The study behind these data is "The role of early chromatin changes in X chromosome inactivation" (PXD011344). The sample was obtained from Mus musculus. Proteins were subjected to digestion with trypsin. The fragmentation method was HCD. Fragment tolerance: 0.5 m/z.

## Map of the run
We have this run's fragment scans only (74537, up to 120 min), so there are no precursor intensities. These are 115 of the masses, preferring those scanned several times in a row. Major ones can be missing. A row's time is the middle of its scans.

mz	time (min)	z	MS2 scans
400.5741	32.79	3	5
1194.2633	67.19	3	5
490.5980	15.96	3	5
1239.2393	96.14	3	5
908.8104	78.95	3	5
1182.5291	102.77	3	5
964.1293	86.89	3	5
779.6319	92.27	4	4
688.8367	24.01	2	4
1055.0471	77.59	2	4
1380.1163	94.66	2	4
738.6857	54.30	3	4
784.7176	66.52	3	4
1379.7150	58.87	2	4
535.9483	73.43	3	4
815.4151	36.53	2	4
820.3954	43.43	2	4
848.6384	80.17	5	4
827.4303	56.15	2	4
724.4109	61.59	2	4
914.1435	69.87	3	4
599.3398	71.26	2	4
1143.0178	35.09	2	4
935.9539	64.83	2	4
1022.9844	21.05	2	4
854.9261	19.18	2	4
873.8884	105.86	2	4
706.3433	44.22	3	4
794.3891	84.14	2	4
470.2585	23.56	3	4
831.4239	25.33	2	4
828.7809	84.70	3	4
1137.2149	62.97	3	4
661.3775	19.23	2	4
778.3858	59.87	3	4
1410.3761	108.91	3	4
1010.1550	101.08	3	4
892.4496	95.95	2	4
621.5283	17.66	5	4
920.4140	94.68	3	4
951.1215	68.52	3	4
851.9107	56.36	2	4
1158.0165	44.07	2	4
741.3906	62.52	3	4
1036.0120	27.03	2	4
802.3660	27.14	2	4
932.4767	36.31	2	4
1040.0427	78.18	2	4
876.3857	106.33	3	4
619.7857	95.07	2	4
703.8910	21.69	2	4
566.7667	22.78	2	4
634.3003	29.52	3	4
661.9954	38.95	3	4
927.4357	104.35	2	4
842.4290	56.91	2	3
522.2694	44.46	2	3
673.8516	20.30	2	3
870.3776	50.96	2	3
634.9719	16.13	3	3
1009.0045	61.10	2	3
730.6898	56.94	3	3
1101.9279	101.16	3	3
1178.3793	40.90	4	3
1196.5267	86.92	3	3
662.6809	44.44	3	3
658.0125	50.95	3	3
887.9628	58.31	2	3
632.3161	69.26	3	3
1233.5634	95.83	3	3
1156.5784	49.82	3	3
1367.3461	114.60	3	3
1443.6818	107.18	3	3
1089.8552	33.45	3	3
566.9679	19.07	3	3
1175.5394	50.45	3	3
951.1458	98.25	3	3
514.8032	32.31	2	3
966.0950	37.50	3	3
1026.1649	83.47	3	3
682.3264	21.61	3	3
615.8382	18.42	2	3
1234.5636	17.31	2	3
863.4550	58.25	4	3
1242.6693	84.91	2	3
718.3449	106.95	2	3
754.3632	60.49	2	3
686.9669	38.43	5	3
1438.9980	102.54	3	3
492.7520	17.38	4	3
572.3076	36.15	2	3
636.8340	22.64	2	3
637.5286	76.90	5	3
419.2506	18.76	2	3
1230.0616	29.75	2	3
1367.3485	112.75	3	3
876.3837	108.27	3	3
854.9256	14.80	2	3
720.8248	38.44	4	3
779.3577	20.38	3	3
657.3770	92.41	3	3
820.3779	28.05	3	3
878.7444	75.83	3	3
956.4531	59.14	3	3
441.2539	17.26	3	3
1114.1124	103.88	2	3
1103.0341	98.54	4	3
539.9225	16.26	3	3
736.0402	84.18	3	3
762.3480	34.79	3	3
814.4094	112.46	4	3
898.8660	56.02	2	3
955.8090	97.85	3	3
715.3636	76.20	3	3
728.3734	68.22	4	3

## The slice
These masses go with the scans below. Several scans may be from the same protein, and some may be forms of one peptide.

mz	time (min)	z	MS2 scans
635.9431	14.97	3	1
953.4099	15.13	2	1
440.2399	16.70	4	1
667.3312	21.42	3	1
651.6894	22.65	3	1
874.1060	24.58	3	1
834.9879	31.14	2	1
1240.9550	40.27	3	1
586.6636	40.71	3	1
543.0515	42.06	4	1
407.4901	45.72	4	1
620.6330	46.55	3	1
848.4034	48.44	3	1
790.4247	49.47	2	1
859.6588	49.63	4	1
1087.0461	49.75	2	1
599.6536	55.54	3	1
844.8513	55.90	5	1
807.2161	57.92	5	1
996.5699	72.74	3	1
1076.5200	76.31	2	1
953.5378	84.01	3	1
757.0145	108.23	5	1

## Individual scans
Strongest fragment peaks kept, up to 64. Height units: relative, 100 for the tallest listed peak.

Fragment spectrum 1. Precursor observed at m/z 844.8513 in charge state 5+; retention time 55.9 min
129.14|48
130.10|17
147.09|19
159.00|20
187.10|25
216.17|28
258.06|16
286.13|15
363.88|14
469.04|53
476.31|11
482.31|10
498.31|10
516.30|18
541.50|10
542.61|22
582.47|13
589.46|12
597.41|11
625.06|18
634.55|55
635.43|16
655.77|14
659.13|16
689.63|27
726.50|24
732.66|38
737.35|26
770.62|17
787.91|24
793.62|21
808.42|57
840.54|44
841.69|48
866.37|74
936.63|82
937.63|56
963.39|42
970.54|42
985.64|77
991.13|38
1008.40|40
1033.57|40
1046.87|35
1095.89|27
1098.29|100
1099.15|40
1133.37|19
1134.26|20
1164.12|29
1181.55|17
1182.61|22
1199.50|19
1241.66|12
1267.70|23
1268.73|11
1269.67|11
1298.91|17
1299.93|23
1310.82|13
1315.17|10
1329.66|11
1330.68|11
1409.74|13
Leading candidate: SVVSHSLTTLGVEVSKPPPQHDKIEASEPSFPLHESILK (90%)
From: Lamina-associated polypeptide 2, isoforms alpha/zeta (Tmpo, Q61033)
Marked peaks: 147.09 is y1, 589.46 is y5, 726.50 is y6, 363.88 is y6++, 936.63 is y8, 469.04 is y8++, 542.61 is y9++, 1267.70 is y11, 634.55 is y11++, 1298.91 is y23++, 866.37 is y23+++, 187.10 is b2, 286.13 is b3, 597.41 is b6, 1181.55 is b12, 1310.82 is b13, 655.77 is b13++, 1409.74 is b14, 1269.67 is b24++, 1095.89 is b31+++, 129.14 is y1-H2O, 159.00 is a2, 258.06 is a3, 482.31 is a5, 1046.87 is b30+++ or y28+++, 937.63 is y8 isotope, 1268.73 is y11 isotope

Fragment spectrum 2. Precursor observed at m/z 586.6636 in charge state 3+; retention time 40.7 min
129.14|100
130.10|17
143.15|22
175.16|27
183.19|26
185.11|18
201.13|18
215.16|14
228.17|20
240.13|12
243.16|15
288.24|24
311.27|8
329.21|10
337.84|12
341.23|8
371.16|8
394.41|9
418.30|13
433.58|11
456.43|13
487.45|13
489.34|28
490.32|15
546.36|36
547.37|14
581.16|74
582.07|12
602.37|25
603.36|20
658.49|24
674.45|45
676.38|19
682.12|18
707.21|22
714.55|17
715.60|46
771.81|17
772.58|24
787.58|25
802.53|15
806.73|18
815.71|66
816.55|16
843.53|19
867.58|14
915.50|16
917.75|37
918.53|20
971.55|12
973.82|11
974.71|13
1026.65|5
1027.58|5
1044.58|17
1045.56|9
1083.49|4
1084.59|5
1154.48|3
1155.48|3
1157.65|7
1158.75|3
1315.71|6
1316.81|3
Leading candidate: KSLNGTIEQLKEELR (99%)
From: Uveal autoantigen with coiled-coil domains and ankyrin repeats (Uaca, Q8CGB3)
Marked peaks: 175.16 is y1, 288.24 is y2, 546.36 is y4, 674.45 is y5, 337.84 is y5++, 787.58 is y6, 394.41 is y6++, 915.50 is y7, 1044.58 is y8, 1157.65 is y9, 1315.71 is y11, 658.49 is y11++, 715.60 is y12++, 815.71 is y14++, 329.21 is b3, 714.55 is b7, 843.53 is b8, 971.55 is b9, 1084.59 is b10, 1026.65 is y8-H2O, 1027.58 is y8-NH3, 311.27 is b3-H2O, 547.37 is y4 isotope, 1045.56 is y8 isotope, 1158.75 is y9 isotope, 1316.81 is y11 isotope

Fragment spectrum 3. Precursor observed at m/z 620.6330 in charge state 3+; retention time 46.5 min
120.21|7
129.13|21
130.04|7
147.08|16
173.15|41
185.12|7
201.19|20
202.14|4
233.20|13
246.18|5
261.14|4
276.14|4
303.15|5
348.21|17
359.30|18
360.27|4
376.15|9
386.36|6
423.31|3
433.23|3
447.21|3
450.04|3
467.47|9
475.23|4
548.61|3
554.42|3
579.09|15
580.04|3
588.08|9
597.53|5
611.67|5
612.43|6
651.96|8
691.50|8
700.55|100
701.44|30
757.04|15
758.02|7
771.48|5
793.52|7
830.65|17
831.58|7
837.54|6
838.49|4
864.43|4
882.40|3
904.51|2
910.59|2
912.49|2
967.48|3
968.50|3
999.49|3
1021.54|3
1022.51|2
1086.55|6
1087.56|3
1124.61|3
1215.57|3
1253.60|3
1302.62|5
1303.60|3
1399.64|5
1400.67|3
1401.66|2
Leading candidate: SLFIPSESSYDRCVEK (99%)
From: Lamina-associated polypeptide 2, isoforms alpha/zeta (Tmpo, Q61033)
Marked peaks: 147.08 is y1, 276.14 is y2, 912.49 is y7, 999.49 is y8, 1086.55 is y9, 1215.57 is y10, 1302.62 is y11, 651.96 is y11++, 1399.64 is y12, 700.55 is y12++, 467.47 is y12+++, 757.04 is y13++, 830.65 is y14++, 201.19 is b2, 348.21 is b3, 129.13 is y1-H2O, 173.15 is a2, 120.21 is imm F, 1087.56 is y9 isotope, 1303.60 is y11 isotope, 1400.67 is y12 isotope

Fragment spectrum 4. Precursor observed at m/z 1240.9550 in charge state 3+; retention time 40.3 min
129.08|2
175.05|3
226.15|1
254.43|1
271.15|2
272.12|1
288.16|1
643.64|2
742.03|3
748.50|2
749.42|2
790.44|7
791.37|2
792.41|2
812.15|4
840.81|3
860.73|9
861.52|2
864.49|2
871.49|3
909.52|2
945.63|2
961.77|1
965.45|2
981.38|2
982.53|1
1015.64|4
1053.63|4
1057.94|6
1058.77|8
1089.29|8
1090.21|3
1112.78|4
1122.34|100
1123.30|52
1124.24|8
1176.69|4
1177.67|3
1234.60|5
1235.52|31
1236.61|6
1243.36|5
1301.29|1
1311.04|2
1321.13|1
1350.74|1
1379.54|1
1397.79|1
Leading candidate: NRPPLAAGANSKGPPDFSSDEEREPTPVLGSGASVGR selected as M+1 (90%)
From: Lamina-associated polypeptide 2, isoforms alpha/zeta (Tmpo, Q61033)
Marked peaks: 175.05 is y1, 742.03 is y15++, 1015.64 is y20++, 1089.29 is y21++, 1243.36 is y24++

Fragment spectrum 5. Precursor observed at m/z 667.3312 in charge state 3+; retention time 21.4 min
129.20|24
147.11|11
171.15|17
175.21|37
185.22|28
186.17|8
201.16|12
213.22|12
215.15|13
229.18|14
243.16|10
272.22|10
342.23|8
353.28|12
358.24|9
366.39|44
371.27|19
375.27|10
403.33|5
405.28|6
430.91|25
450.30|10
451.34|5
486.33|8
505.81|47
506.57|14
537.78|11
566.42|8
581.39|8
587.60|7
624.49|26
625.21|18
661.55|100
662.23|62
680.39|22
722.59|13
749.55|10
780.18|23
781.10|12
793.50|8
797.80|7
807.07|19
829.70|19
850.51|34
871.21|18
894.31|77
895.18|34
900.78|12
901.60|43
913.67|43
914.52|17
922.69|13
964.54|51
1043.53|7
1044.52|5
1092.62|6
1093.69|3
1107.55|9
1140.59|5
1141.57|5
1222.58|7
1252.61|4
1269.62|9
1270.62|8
Leading candidate: ELQDRNALAEEAREAER (99%)
From: Uveal autoantigen with coiled-coil domains and ankyrin repeats (Uaca, Q8CGB3)
Marked peaks: 175.21 is y1, 375.27 is y3, 366.39 is y6++, 430.91 is y7++, 587.60 is y10++, 505.81 is y13+++, 243.16 is b2, 371.27 is b3, 1140.59 is b10, 1269.62 is b11, 566.42 is b15+++, 913.67 is b16++, 358.24 is y3-NH3, 1043.53 is y9-NH3, 353.28 is b3-H2O, 625.21 is b5-NH3, 1252.61 is b11-NH3, 215.15 is a2, 624.49 is y16+++ or b5-H2O, 661.55 is p-H2O+++, 1044.52 is y9-NH3 isotope, 1270.62 is b11 isotope

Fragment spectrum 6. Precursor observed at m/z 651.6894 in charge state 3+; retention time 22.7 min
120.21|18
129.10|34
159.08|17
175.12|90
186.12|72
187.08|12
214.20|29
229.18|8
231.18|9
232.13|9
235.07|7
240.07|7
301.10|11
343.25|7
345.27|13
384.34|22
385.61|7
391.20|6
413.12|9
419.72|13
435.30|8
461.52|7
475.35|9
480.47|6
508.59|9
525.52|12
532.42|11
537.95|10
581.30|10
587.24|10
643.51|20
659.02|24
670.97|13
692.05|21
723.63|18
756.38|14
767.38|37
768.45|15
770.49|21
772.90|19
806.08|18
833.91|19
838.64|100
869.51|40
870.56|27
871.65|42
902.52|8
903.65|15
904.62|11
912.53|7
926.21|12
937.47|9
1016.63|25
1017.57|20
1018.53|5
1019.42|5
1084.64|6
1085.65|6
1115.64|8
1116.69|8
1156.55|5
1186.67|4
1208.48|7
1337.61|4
Leading candidate: NVSRLEAVFVAPEKHEK (99%)
From: Uveal autoantigen with coiled-coil domains and ankyrin repeats (Uaca, Q8CGB3)
Marked peaks: 767.38 is y6, 384.34 is y6++, 838.64 is y7, 937.47 is y8, 1084.64 is y9, 214.20 is b2, 301.10 is b3, 229.18 is b4++, 770.49 is b7, 869.51 is b8, 435.30 is b8++, 1016.63 is b9, 1115.64 is b10, 1186.67 is b11, 129.10 is y1-H2O, 186.12 is a2, 120.21 is imm F, 768.45 is y6 isotope, 1017.57 is b9 isotope

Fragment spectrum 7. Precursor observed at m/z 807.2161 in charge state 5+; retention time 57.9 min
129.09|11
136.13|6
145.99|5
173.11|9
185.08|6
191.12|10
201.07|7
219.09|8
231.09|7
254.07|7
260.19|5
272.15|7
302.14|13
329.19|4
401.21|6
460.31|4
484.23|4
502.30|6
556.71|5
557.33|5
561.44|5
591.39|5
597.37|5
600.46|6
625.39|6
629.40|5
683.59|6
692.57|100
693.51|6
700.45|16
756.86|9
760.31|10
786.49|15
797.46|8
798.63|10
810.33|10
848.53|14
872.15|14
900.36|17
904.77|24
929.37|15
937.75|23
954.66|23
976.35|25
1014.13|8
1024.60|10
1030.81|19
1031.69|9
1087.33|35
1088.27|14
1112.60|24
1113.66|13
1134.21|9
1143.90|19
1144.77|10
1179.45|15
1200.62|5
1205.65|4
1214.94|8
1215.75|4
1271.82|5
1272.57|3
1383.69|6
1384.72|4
Leading candidate: MSTVSQSLKEAQEANAAILADHRQGQEEIVSLHAEIK (90%)
From: Uveal autoantigen with coiled-coil domains and ankyrin repeats (Uaca, Q8CGB3)
Marked peaks: 260.19 is y2, 460.31 is y4, 597.37 is y5, 797.46 is y7, 937.75 is y16++, 1030.81 is y18++, 1087.33 is y19++, 1143.90 is y20++, 1179.45 is y21++, 786.49 is y21+++, 1214.94 is y22++, 810.33 is y22+++, 1271.82 is y23++, 848.53 is y23+++, 872.15 is y24+++, 1024.60 is y28+++, 219.09 is b2, 129.09 is y1-H2O, 692.57 is y6-H2O, 201.07 is b2-H2O, 302.14 is b3-H2O, 401.21 is b4-H2O, 1272.57 is b12-H2O, 191.12 is a2, 693.51 is y6-H2O isotope

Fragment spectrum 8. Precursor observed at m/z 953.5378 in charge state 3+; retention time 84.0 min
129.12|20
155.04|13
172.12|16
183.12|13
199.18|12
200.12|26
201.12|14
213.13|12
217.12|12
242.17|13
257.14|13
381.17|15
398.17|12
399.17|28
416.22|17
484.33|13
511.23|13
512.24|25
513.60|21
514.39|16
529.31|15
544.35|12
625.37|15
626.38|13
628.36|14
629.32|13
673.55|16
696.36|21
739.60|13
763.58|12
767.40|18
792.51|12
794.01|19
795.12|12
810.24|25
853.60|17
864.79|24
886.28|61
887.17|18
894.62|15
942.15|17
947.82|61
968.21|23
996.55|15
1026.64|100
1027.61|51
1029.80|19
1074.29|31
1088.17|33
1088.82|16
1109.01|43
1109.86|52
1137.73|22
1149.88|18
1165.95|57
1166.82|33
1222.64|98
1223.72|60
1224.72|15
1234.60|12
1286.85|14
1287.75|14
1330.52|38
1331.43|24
Leading candidate: QASEILAAQNLLQKQPVPLEQVEALK (90%)
From: Uveal autoantigen with coiled-coil domains and ankyrin repeats (Uaca, Q8CGB3)
Marked peaks: 1026.64 is y9, 1222.64 is y11, 1109.01 is y20++, 1165.95 is y21++, 1286.85 is y23++, 1330.52 is y24++, 200.12 is b2, 416.22 is b4, 529.31 is b5, 129.12 is y1-H2O, 242.17 is y2-H2O, 183.12 is b2-NH3, 398.17 is b4-H2O, 399.17 is b4-NH3, 511.23 is b5-H2O, 512.24 is b5-NH3, 625.37 is b6-NH3, 696.36 is b7-NH3, 767.40 is b8-NH3, 172.12 is a2, 947.82 is p-H2O+++, 1027.61 is y9 isotope, 1223.72 is y11 isotope

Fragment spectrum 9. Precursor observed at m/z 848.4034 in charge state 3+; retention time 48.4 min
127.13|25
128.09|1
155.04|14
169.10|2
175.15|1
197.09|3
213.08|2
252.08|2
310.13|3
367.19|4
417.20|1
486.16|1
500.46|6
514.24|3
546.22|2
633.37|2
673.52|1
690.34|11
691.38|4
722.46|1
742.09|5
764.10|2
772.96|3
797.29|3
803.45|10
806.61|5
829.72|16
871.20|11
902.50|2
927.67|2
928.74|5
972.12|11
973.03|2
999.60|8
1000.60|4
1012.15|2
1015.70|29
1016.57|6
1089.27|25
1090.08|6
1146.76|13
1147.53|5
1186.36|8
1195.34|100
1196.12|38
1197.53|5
Leading candidate: GPPDFSSDEEREPTPVLGSGASVGR (99%)
From: Lamina-associated polypeptide 2, isoforms alpha/zeta (Tmpo, Q61033)
Marked peaks: 175.15 is y1, 633.37 is y7, 690.34 is y8, 803.45 is y9, 902.50 is y10, 999.60 is y11, 500.46 is y11++, 1197.53 is y13, 742.09 is y15++, 806.61 is y16++, 928.74 is y18++, 972.12 is y19++, 1015.70 is y20++, 1089.27 is y21++, 1146.76 is y22++, 1195.34 is y23++, 829.72 is y24+++, 155.04 is b2, 367.19 is b4, 514.24 is b5, 772.96 is b14++, 927.67 is b17++, 1186.36 is y23-H2O++, 127.13 is a2, 871.20 is y17++ or b16++, 691.38 is y8 isotope, 1000.60 is y11 isotope

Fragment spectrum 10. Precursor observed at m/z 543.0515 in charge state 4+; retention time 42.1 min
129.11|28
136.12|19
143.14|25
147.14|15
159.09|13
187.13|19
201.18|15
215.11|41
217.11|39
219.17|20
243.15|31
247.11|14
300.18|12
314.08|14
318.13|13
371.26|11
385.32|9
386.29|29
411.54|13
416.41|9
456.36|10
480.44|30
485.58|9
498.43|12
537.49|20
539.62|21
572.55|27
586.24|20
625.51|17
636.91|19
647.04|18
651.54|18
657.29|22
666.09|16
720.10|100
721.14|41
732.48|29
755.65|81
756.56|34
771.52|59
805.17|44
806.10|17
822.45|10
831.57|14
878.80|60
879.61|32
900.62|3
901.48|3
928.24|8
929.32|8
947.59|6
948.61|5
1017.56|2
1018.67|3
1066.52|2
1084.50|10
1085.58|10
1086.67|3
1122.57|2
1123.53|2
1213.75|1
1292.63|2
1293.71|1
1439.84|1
Leading candidate: LEAVFVAPEKHEKELMGLK selected as M+1 (99%)
From: Uveal autoantigen with coiled-coil domains and ankyrin repeats (Uaca, Q8CGB3)
Marked peaks: 147.14 is y1, 159.09 is y3++, 947.59 is y8, 720.10 is y12++, 480.44 is y12+++, 755.65 is y13++, 805.17 is y14++, 878.80 is y15++, 586.24 is y15+++, 928.24 is y16++, 243.15 is b2, 314.08 is b3, 129.11 is y1-H2O, 300.18 is y3-NH3, 215.11 is a2, 385.32 is a4, 1084.50 is y9 or b10

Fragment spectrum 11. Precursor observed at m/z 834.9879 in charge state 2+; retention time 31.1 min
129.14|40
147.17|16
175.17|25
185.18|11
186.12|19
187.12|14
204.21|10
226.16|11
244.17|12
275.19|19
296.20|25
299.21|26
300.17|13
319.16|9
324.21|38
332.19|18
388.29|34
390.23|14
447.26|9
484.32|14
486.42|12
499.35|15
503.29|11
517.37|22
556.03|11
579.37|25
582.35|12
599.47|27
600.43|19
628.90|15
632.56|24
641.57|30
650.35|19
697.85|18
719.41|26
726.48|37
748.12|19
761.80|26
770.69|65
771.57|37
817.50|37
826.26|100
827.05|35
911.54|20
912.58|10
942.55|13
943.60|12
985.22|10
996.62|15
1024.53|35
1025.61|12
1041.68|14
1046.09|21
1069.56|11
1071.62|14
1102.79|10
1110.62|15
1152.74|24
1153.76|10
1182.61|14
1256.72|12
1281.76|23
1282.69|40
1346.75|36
Leading candidate: RVVELEGQLKELGAK (95%)
From: Uveal autoantigen with coiled-coil domains and ankyrin repeats (Uaca, Q8CGB3)
Marked peaks: 147.17 is y1, 275.19 is y3, 388.29 is y4, 517.37 is y5, 943.60 is y9, 484.32 is b4, 726.48 is b6, 911.54 is b8, 1024.53 is b9, 1152.74 is b10, 1281.76 is b11, 641.57 is b11++, 499.35 is y5-H2O, 579.37 is b5-H2O, 129.14 is a1, 996.62 is a9, 826.26 is p-H2O++, 912.58 is b8 isotope, 1025.61 is b9 isotope, 1153.76 is b10 isotope

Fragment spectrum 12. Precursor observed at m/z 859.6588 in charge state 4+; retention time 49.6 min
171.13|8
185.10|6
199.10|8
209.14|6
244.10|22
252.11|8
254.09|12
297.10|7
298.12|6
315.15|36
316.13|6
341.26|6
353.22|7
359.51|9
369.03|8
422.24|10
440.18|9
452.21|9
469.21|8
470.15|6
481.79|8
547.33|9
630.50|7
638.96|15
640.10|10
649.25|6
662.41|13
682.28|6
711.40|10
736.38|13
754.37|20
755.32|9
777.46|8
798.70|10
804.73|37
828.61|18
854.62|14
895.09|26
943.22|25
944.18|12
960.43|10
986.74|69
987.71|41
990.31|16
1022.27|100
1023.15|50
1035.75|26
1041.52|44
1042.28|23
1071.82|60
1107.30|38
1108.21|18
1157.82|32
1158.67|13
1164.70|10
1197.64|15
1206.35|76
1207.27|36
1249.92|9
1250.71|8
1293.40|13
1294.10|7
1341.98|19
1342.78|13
Leading candidate: QDAPGPTSPSSPTAVASTQSAEWNKYDDRLMK (99%)
From: Uveal autoantigen with coiled-coil domains and ankyrin repeats (Uaca, Q8CGB3)
Marked peaks: 547.33 is y4, 662.41 is y5, 777.46 is y6, 828.61 is y13++, 943.22 is y15++, 986.74 is y16++, 1022.27 is y17++, 1071.82 is y18++, 1107.30 is y19++, 1157.82 is y20++, 1206.35 is y21++, 804.73 is y21+++, 1249.92 is y22++, 1293.40 is y23++, 1341.98 is y24++, 895.09 is y24+++, 1041.52 is y29+++, 244.10 is b2, 315.15 is b3, 469.21 is b5, 754.37 is b8, 1164.70 is y9-H2O, 297.10 is b3-H2O, 452.21 is b5-NH3, 649.25 is b7-H2O, 736.38 is b8-H2O, 755.32 is b8 isotope

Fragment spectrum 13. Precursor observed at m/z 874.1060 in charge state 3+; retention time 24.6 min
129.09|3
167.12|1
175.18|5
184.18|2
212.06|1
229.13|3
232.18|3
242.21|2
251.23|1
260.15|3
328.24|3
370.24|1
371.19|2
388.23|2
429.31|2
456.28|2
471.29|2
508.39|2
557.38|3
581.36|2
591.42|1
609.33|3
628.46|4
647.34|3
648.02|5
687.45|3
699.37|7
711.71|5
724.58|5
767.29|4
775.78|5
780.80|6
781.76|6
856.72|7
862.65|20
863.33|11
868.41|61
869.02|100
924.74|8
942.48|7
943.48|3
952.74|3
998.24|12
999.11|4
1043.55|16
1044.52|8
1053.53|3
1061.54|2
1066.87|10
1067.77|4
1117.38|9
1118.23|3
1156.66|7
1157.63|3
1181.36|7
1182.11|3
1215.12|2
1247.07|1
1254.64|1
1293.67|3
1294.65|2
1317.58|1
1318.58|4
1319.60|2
Leading candidate: QMQTHFLALKEHLTNEAATGSHR (99%)
From: Uveal autoantigen with coiled-coil domains and ankyrin repeats (Uaca, Q8CGB3)
Marked peaks: 175.18 is y1, 456.28 is y4, 557.38 is y5, 628.46 is y6, 699.37 is y7, 942.48 is y9, 1043.55 is y10, 1156.66 is y11, 1293.67 is y12, 647.34 is y12++, 924.74 is y17++, 998.24 is y18++, 1066.87 is y19++, 1117.38 is y20++, 1181.36 is y21++, 260.15 is b2, 388.23 is b3, 242.21 is b2-H2O, 371.19 is b3-NH3, 609.33 is b5-NH3, 1053.53 is b9-NH3, 232.18 is a2, 943.48 is y9 isotope, 1044.52 is y10 isotope, 1157.63 is y11 isotope, 1294.65 is y12 isotope

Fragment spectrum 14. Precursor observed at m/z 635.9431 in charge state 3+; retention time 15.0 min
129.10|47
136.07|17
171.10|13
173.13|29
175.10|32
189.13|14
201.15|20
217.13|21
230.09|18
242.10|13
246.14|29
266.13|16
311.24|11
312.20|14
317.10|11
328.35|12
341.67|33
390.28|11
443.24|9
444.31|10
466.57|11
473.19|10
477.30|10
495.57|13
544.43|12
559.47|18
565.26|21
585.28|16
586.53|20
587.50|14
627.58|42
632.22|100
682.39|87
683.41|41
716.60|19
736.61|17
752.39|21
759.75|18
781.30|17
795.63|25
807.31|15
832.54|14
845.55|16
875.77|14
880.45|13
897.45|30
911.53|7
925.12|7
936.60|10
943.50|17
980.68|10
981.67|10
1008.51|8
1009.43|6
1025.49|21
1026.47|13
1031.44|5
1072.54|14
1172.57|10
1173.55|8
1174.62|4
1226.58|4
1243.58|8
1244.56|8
Leading candidate: GGDSGSCVAFQNTPGSEHR (99%)
From: Lamina-associated polypeptide 2, isoforms alpha/zeta (Tmpo, Q61033)
Marked peaks: 175.10 is y1, 312.20 is y2, 585.28 is y5, 682.39 is y6, 341.67 is y6++, 897.45 is y8, 1025.49 is y9, 1172.57 is y10, 1243.58 is y11, 795.63 is y15++, 925.12 is y18++, 230.09 is b3, 317.10 is b4, 1009.43 is b11, 1008.51 is y9-NH3, 1226.58 is y11-NH3, 683.41 is y6 isotope, 1026.47 is y9 isotope, 1173.55 is y10 isotope

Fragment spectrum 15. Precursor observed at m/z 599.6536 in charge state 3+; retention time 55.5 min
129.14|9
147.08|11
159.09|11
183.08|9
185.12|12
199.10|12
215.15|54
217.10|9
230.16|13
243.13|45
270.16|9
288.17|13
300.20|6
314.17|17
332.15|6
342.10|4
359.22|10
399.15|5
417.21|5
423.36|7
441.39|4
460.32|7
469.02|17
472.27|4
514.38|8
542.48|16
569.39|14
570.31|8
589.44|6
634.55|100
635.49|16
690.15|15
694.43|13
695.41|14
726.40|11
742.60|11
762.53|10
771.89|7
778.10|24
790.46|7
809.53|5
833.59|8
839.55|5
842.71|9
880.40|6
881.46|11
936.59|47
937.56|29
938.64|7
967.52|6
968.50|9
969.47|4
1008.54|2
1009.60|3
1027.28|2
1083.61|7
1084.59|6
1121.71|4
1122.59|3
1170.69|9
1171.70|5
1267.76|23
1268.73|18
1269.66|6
Relative to scan 1, the neutral mass is about 2423.28 Da lighter. Recurring here: that scan's y1, y5, y6, y8, y8++, y9++, y11 and y11++.
Leading candidate: IEASEPSFPLHESILK (99%)
From: Lamina-associated polypeptide 2, isoforms alpha/zeta (Tmpo, Q61033)
Marked peaks: 147.08 is y1, 460.32 is y4, 589.44 is y5, 726.40 is y6, 839.55 is y7, 936.59 is y8, 469.02 is y8++, 1083.61 is y9, 542.48 is y9++, 1170.69 is y10, 1267.76 is y11, 634.55 is y11++, 742.60 is y13++, 778.10 is y14++, 842.71 is y15++, 243.13 is b2, 314.17 is b3, 129.14 is y1-H2O, 833.59 is y15-H2O++, 215.15 is a2, 937.56 is y8 isotope, 1171.70 is y10 isotope, 1268.73 is y11 isotope

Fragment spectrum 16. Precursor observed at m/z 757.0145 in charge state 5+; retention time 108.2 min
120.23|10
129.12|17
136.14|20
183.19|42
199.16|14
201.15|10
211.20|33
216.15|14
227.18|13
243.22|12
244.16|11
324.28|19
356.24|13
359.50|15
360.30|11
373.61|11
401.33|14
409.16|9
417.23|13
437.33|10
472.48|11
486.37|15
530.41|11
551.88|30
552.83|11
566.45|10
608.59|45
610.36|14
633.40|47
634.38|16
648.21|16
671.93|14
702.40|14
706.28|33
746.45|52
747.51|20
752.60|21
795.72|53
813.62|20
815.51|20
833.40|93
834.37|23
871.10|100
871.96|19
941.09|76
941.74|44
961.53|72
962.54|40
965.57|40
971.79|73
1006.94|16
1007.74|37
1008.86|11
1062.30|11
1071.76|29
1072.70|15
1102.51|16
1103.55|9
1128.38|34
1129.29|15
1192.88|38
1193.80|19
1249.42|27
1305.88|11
Leading candidate: SREIFLSQPILLELEAPLKICGDIHGQYTDLLR (99%)
From: Serine/threonine-protein phosphatase PP1-beta catalytic subunit (Ppp1cb, P62141)
Marked peaks: 401.33 is y3, 201.15 is y3++, 965.57 is y8, 1102.51 is y9, 551.88 is y9++, 608.59 is y10++, 971.79 is y17++, 648.21 is y17+++, 671.93 is y18+++, 1071.76 is y19++, 1128.38 is y20++, 752.60 is y20+++, 1192.88 is y21++, 795.72 is y21+++, 1249.42 is y22++, 1305.88 is y23++, 871.10 is y23+++, 941.09 is y25+++, 486.37 is b4, 633.40 is b5, 746.45 is b6, 417.23 is b7++, 961.53 is b8, 227.18 is b2-NH3, 356.24 is b3-NH3, 815.51 is b7-H2O, 216.15 is a2, 833.40 is b7 or y22+++, 120.23 is imm F, 136.14 is imm Y, 634.38 is b5 isotope, 747.51 is b6 isotope, 962.54 is b8 isotope, 1103.55 is y9 isotope

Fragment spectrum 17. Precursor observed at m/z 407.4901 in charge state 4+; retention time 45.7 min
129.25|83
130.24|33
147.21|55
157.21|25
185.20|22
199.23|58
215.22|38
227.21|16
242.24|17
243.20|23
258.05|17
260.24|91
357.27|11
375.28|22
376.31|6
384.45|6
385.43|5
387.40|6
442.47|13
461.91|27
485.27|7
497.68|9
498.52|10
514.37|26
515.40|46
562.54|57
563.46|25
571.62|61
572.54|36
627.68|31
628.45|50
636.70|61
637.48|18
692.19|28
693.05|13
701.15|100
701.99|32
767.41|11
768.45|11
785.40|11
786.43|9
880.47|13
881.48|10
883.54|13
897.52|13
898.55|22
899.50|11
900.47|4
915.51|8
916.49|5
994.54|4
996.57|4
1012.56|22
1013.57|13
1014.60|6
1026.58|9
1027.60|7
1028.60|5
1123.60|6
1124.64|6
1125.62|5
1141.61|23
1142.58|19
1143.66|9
Leading candidate: IIEELREQLKDLK (99%)
From: Uveal autoantigen with coiled-coil domains and ankyrin repeats (Uaca, Q8CGB3)
Marked peaks: 147.21 is y1, 260.24 is y2, 375.28 is y3, 515.40 is y8++, 571.62 is y9++, 636.70 is y10++, 701.15 is y11++, 227.21 is b2, 485.27 is b4, 883.54 is b7, 442.47 is b7++, 129.25 is y1-H2O, 242.24 is y2-H2O, 357.27 is y3-H2O, 994.54 is b8-NH3, 199.23 is a2, 376.31 is y3 isotope

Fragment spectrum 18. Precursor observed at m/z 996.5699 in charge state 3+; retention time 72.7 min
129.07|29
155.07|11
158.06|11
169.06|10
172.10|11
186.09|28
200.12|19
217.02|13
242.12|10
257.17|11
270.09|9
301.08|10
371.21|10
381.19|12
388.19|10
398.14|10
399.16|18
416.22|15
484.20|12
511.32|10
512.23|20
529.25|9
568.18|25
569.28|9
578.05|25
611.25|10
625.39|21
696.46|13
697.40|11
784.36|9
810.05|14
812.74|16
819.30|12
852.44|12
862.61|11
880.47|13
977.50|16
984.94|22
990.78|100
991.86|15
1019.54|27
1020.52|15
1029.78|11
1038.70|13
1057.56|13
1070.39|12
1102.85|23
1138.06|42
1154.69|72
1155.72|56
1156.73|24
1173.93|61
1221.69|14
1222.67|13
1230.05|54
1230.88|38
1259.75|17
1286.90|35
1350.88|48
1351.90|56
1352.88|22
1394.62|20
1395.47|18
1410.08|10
Leading candidate: QASEILAAQNLLQ(deam)KQPVPLEQVEALKK (30%) or QASEILAAQN(deam)LLQKQPVPLEQVEALKK (25%) or QASEILAAQNLLQKQ(deam)PVPLEQVEALKK (20%) or QASEILAAQ(deam)NLLQKQPVPLEQVEALKK (5%)
The fragments leave the site open.
From: Uveal autoantigen with coiled-coil domains and ankyrin repeats (Uaca, Q8CGB3)
Marked peaks for the leading candidate: 1057.56 is y9, 1154.69 is y10, 578.05 is y10++, 1350.88 is y12, 1038.70 is y18++, 1102.85 is y19++, 1138.06 is y20++, 1173.93 is y21++, 1230.05 is y22++, 1286.90 is y23++, 200.12 is b2, 416.22 is b4, 529.25 is b5, 784.36 is b8, 129.07 is y1-H2O, 257.17 is y2-H2O, 371.21 is y3-NH3, 1029.78 is y18-H2O++, 270.09 is b3-NH3, 398.14 is b4-H2O, 399.16 is b4-NH3, 511.32 is b5-H2O, 512.23 is b5-NH3, 625.39 is b6-NH3, 696.46 is b7-NH3, 172.10 is a2, 388.19 is y3 or a4, 990.78 is p-H2O+++, 1155.72 is y10 isotope

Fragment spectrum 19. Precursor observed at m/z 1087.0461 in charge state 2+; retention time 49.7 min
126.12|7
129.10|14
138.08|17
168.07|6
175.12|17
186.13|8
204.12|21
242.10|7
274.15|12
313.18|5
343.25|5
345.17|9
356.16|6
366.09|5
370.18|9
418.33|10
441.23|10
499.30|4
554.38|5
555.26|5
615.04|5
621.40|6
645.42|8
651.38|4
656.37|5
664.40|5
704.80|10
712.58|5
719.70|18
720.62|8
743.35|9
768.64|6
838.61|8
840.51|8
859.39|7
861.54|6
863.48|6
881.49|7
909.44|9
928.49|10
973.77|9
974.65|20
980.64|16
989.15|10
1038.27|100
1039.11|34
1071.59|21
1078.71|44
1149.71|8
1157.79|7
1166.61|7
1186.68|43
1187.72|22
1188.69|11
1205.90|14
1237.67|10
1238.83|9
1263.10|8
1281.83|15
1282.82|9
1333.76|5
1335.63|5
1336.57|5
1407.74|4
Leading candidate: LKQALNGLSQLTYSSGS(ph)PTK (75%) or LKQALNGLSQLTYSS(ph)GSPTK (15%)
The fragments leave the site open.
From: Uveal autoantigen with coiled-coil domains and ankyrin repeats (Uaca, Q8CGB3)
Marked peaks for the leading candidate: 345.17 is y3, 656.37 is y6, 743.35 is y7, 1335.63 is y12, 242.10 is b2, 370.18 is b3, 441.23 is b4, 554.38 is b5, 838.61 is b8, 1166.61 is b11, 129.10 is y1-H2O, 645.42 is y7-H3PO4, 909.44 is y9-H3PO4, 1237.67 is y12-H3PO4, 1407.74 is y14-H3PO4, 651.38 is b6-NH3, 1149.71 is b11-NH3, 1038.27 is p-H3PO4++, 1238.83 is y12-H3PO4 isotope, 1336.57 is y12 isotope

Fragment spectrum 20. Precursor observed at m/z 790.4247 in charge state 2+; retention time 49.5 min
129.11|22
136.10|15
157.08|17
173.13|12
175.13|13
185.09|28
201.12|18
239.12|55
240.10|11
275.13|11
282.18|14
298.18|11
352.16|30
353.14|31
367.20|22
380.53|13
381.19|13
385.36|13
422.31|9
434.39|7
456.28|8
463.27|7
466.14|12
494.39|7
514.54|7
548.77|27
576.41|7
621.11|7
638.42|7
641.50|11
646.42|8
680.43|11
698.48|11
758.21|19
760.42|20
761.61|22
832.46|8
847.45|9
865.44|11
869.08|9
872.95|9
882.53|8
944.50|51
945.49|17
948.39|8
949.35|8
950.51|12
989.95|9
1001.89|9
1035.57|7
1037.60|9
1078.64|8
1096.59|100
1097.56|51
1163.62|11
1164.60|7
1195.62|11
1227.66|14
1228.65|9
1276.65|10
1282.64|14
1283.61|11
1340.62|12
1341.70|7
Leading candidate: LALSVPTEKFESMK (90%)
From: Uveal autoantigen with coiled-coil domains and ankyrin repeats (Uaca, Q8CGB3)
Marked peaks: 494.39 is y4, 641.50 is y5, 1096.59 is y9, 548.77 is y9++, 1195.62 is y10, 1282.64 is y11, 698.48 is y12++, 185.09 is b2, 298.18 is b3, 385.36 is b4, 129.11 is y1-H2O, 1078.64 is y9-H2O, 367.20 is b4-H2O, 466.14 is b5-H2O, 157.08 is a2, 456.28 is a5, 1097.56 is y9 isotope, 1283.61 is y11 isotope

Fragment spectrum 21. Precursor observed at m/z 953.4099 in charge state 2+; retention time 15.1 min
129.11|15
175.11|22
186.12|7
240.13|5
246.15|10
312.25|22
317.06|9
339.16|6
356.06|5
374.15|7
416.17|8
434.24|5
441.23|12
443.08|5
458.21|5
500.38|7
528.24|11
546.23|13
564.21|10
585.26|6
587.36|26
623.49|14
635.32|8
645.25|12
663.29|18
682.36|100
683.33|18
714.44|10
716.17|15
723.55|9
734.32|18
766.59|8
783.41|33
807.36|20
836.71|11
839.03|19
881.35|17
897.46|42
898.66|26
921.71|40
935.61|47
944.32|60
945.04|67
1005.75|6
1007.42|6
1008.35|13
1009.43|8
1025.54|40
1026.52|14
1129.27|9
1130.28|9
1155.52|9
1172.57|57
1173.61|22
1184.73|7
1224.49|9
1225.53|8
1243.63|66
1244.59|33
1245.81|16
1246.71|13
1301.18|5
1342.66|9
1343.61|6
Same neutral mass as scan 14, in a different charge state and at about the same time. Recurring here: scan 14's y1, y2, y5, y6, y8, y9, y10 and y11.
Leading candidate: GGDSGSCVAFQNTPGSEHR (99%)
From: Lamina-associated polypeptide 2, isoforms alpha/zeta (Tmpo, Q61033)
Marked peaks: 175.11 is y1, 312.25 is y2, 441.23 is y3, 528.24 is y4, 585.26 is y5, 682.36 is y6, 783.41 is y7, 897.46 is y8, 1025.54 is y9, 1172.57 is y10, 1243.63 is y11, 1342.66 is y12, 723.55 is y13++, 839.03 is y16++, 317.06 is b4, 374.15 is b5, 564.21 is b7, 663.29 is b8, 734.32 is b9, 881.35 is b10, 1009.43 is b11, 1224.49 is b13, 1007.42 is y9-H2O, 1155.52 is y10-NH3, 714.44 is y13-H2O++, 356.06 is b5-H2O, 443.08 is b6-H2O, 546.23 is b7-H2O, 645.25 is b8-H2O, 635.32 is a8, 944.32 is p-H2O++, 683.33 is y6 isotope, 1026.52 is y9 isotope, 1173.61 is y10 isotope, 1244.59 is y11 isotope, 1343.61 is y12 isotope

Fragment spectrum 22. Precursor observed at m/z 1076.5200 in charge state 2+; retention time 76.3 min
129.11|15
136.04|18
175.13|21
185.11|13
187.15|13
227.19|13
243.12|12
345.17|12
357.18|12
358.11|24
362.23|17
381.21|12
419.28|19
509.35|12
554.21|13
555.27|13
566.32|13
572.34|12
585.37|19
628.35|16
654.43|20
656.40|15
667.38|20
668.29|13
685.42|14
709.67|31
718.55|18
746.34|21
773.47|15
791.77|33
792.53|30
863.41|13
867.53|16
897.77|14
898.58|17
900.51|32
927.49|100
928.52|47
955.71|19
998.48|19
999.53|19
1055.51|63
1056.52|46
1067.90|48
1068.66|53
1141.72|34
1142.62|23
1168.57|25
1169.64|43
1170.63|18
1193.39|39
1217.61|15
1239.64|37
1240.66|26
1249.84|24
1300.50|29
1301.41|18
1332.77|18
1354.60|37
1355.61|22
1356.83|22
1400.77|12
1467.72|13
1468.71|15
Leading candidate: NGADLTLLDALGHDSSYYAR (98%)
From: Uveal autoantigen with coiled-coil domains and ankyrin repeats (Uaca, Q8CGB3)
Marked peaks: 175.13 is y1, 746.34 is y6, 998.48 is y8, 1055.51 is y9, 1168.57 is y10, 1239.64 is y11, 1354.60 is y12, 1467.72 is y13, 955.71 is y17++, 243.12 is b3, 358.11 is b4, 685.42 is b7, 667.38 is b7-H2O, 554.21 is b6-H2O or y4-H2O, 572.34 is y4 or b6, 1067.90 is p-H2O++, 136.04 is imm Y, 1056.52 is y9 isotope, 1240.66 is y11 isotope, 1355.61 is y12 isotope, 1468.71 is y13 isotope

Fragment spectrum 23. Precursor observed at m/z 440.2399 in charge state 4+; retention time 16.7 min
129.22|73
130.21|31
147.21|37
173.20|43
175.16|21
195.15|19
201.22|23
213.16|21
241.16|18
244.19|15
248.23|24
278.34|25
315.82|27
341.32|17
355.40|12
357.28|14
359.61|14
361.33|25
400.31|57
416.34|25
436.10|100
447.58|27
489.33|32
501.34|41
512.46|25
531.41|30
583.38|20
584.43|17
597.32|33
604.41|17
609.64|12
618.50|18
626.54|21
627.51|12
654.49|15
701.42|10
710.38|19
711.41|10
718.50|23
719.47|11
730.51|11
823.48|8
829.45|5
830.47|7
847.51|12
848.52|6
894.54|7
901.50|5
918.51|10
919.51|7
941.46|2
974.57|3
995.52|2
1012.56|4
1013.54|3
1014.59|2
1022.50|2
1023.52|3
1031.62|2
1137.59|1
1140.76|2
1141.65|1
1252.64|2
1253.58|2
Leading candidate: QEAERLLAENDKLTK (99%)
From: Uveal autoantigen with coiled-coil domains and ankyrin repeats (Uaca, Q8CGB3)
Marked peaks: 147.21 is y1, 248.23 is y2, 361.33 is y3, 489.33 is y4, 604.41 is y5, 718.50 is y6, 847.51 is y7, 918.51 is y8, 1031.62 is y9, 501.34 is y13+++, 129.22 is y1-H2O, 701.42 is y6-NH3, 829.45 is y7-H2O, 830.47 is y7-NH3, 901.50 is y8-NH3, 241.16 is b2-NH3, 597.32 is b5-NH3, 710.38 is b6-NH3, 823.48 is b7-NH3, 894.54 is b8-NH3, 1023.52 is b9-NH3, 626.54 is b11-H2O++, 436.10 is p-H2O++++, 711.41 is b6-NH3 isotope, 719.47 is y6 isotope, 848.52 is y7 isotope, 919.51 is y8 isotope

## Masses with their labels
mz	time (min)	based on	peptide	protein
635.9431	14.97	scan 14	GGDSGSCVAFQNTPGSEHR	Tmpo
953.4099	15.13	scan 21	GGDSGSCVAFQNTPGSEHR	Tmpo
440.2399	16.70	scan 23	QEAERLLAENDKLTK	Uaca
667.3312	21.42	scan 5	ELQDRNALAEEAREAER	Uaca
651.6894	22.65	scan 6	NVSRLEAVFVAPEKHEK	Uaca
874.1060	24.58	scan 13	QMQTHFLALKEHLTNEAATGSHR	Uaca
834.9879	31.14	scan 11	RVVELEGQLKELGAK	Uaca
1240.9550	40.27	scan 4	NRPPLAAGANSKGPPDFSSDEEREPTPVLGSGASVGR selected as M+1	Tmpo
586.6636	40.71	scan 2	KSLNGTIEQLKEELR	Uaca
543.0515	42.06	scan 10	LEAVFVAPEKHEKELMGLK selected as M+1	Uaca
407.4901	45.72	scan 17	IIEELREQLKDLK	Uaca
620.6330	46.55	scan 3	SLFIPSESSYDRCVEK	Tmpo
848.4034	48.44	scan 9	GPPDFSSDEEREPTPVLGSGASVGR	Tmpo
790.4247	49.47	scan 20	LALSVPTEKFESMK	Uaca
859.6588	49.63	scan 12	QDAPGPTSPSSPTAVASTQSAEWNKYDDRLMK	Uaca
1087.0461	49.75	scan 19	LKQALNGLSQLTYSSGS(ph)PTK (site uncertain)	Uaca
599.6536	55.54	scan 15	IEASEPSFPLHESILK	Tmpo
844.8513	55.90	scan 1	SVVSHSLTTLGVEVSKPPPQHDKIEASEPSFPLHESILK	Tmpo
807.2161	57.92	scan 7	MSTVSQSLKEAQEANAAILADHRQGQEEIVSLHAEIK	Uaca
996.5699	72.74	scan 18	QASEILAAQNLLQ(deam)KQPVPLEQVEALKK (site uncertain)	Uaca
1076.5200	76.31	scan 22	NGADLTLLDALGHDSSYYAR	Uaca
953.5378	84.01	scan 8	QASEILAAQNLLQKQPVPLEQVEALK	Uaca
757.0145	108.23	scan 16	SREIFLSQPILLELEAPLKICGDIHGQYTDLLR	Ppp1cb

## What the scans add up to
- Scans 1, 3, 4, 9, 14, 15 and 21: 6 peptides of Lamina-associated polypeptide 2, isoforms alpha/zeta (Tmpo, Q61033). These scans cover residues 49-85, 273-288, 437-455 and 461-499 of its 693 residues.
- Scans 2, 5, 6, 7, 8, 10, 11, 12, 13, 17, 18, 19, 20, 22 and 23: 15 peptides of Uveal autoantigen with coiled-coil domains and ankyrin repeats (Uaca, Q8CGB3). These scans cover residues 11-42, 224-243, 520-555, 613-641, 782-819, 934-970, 1045-1061, 1098-1138 and 1326-1345 of its 1411 residues.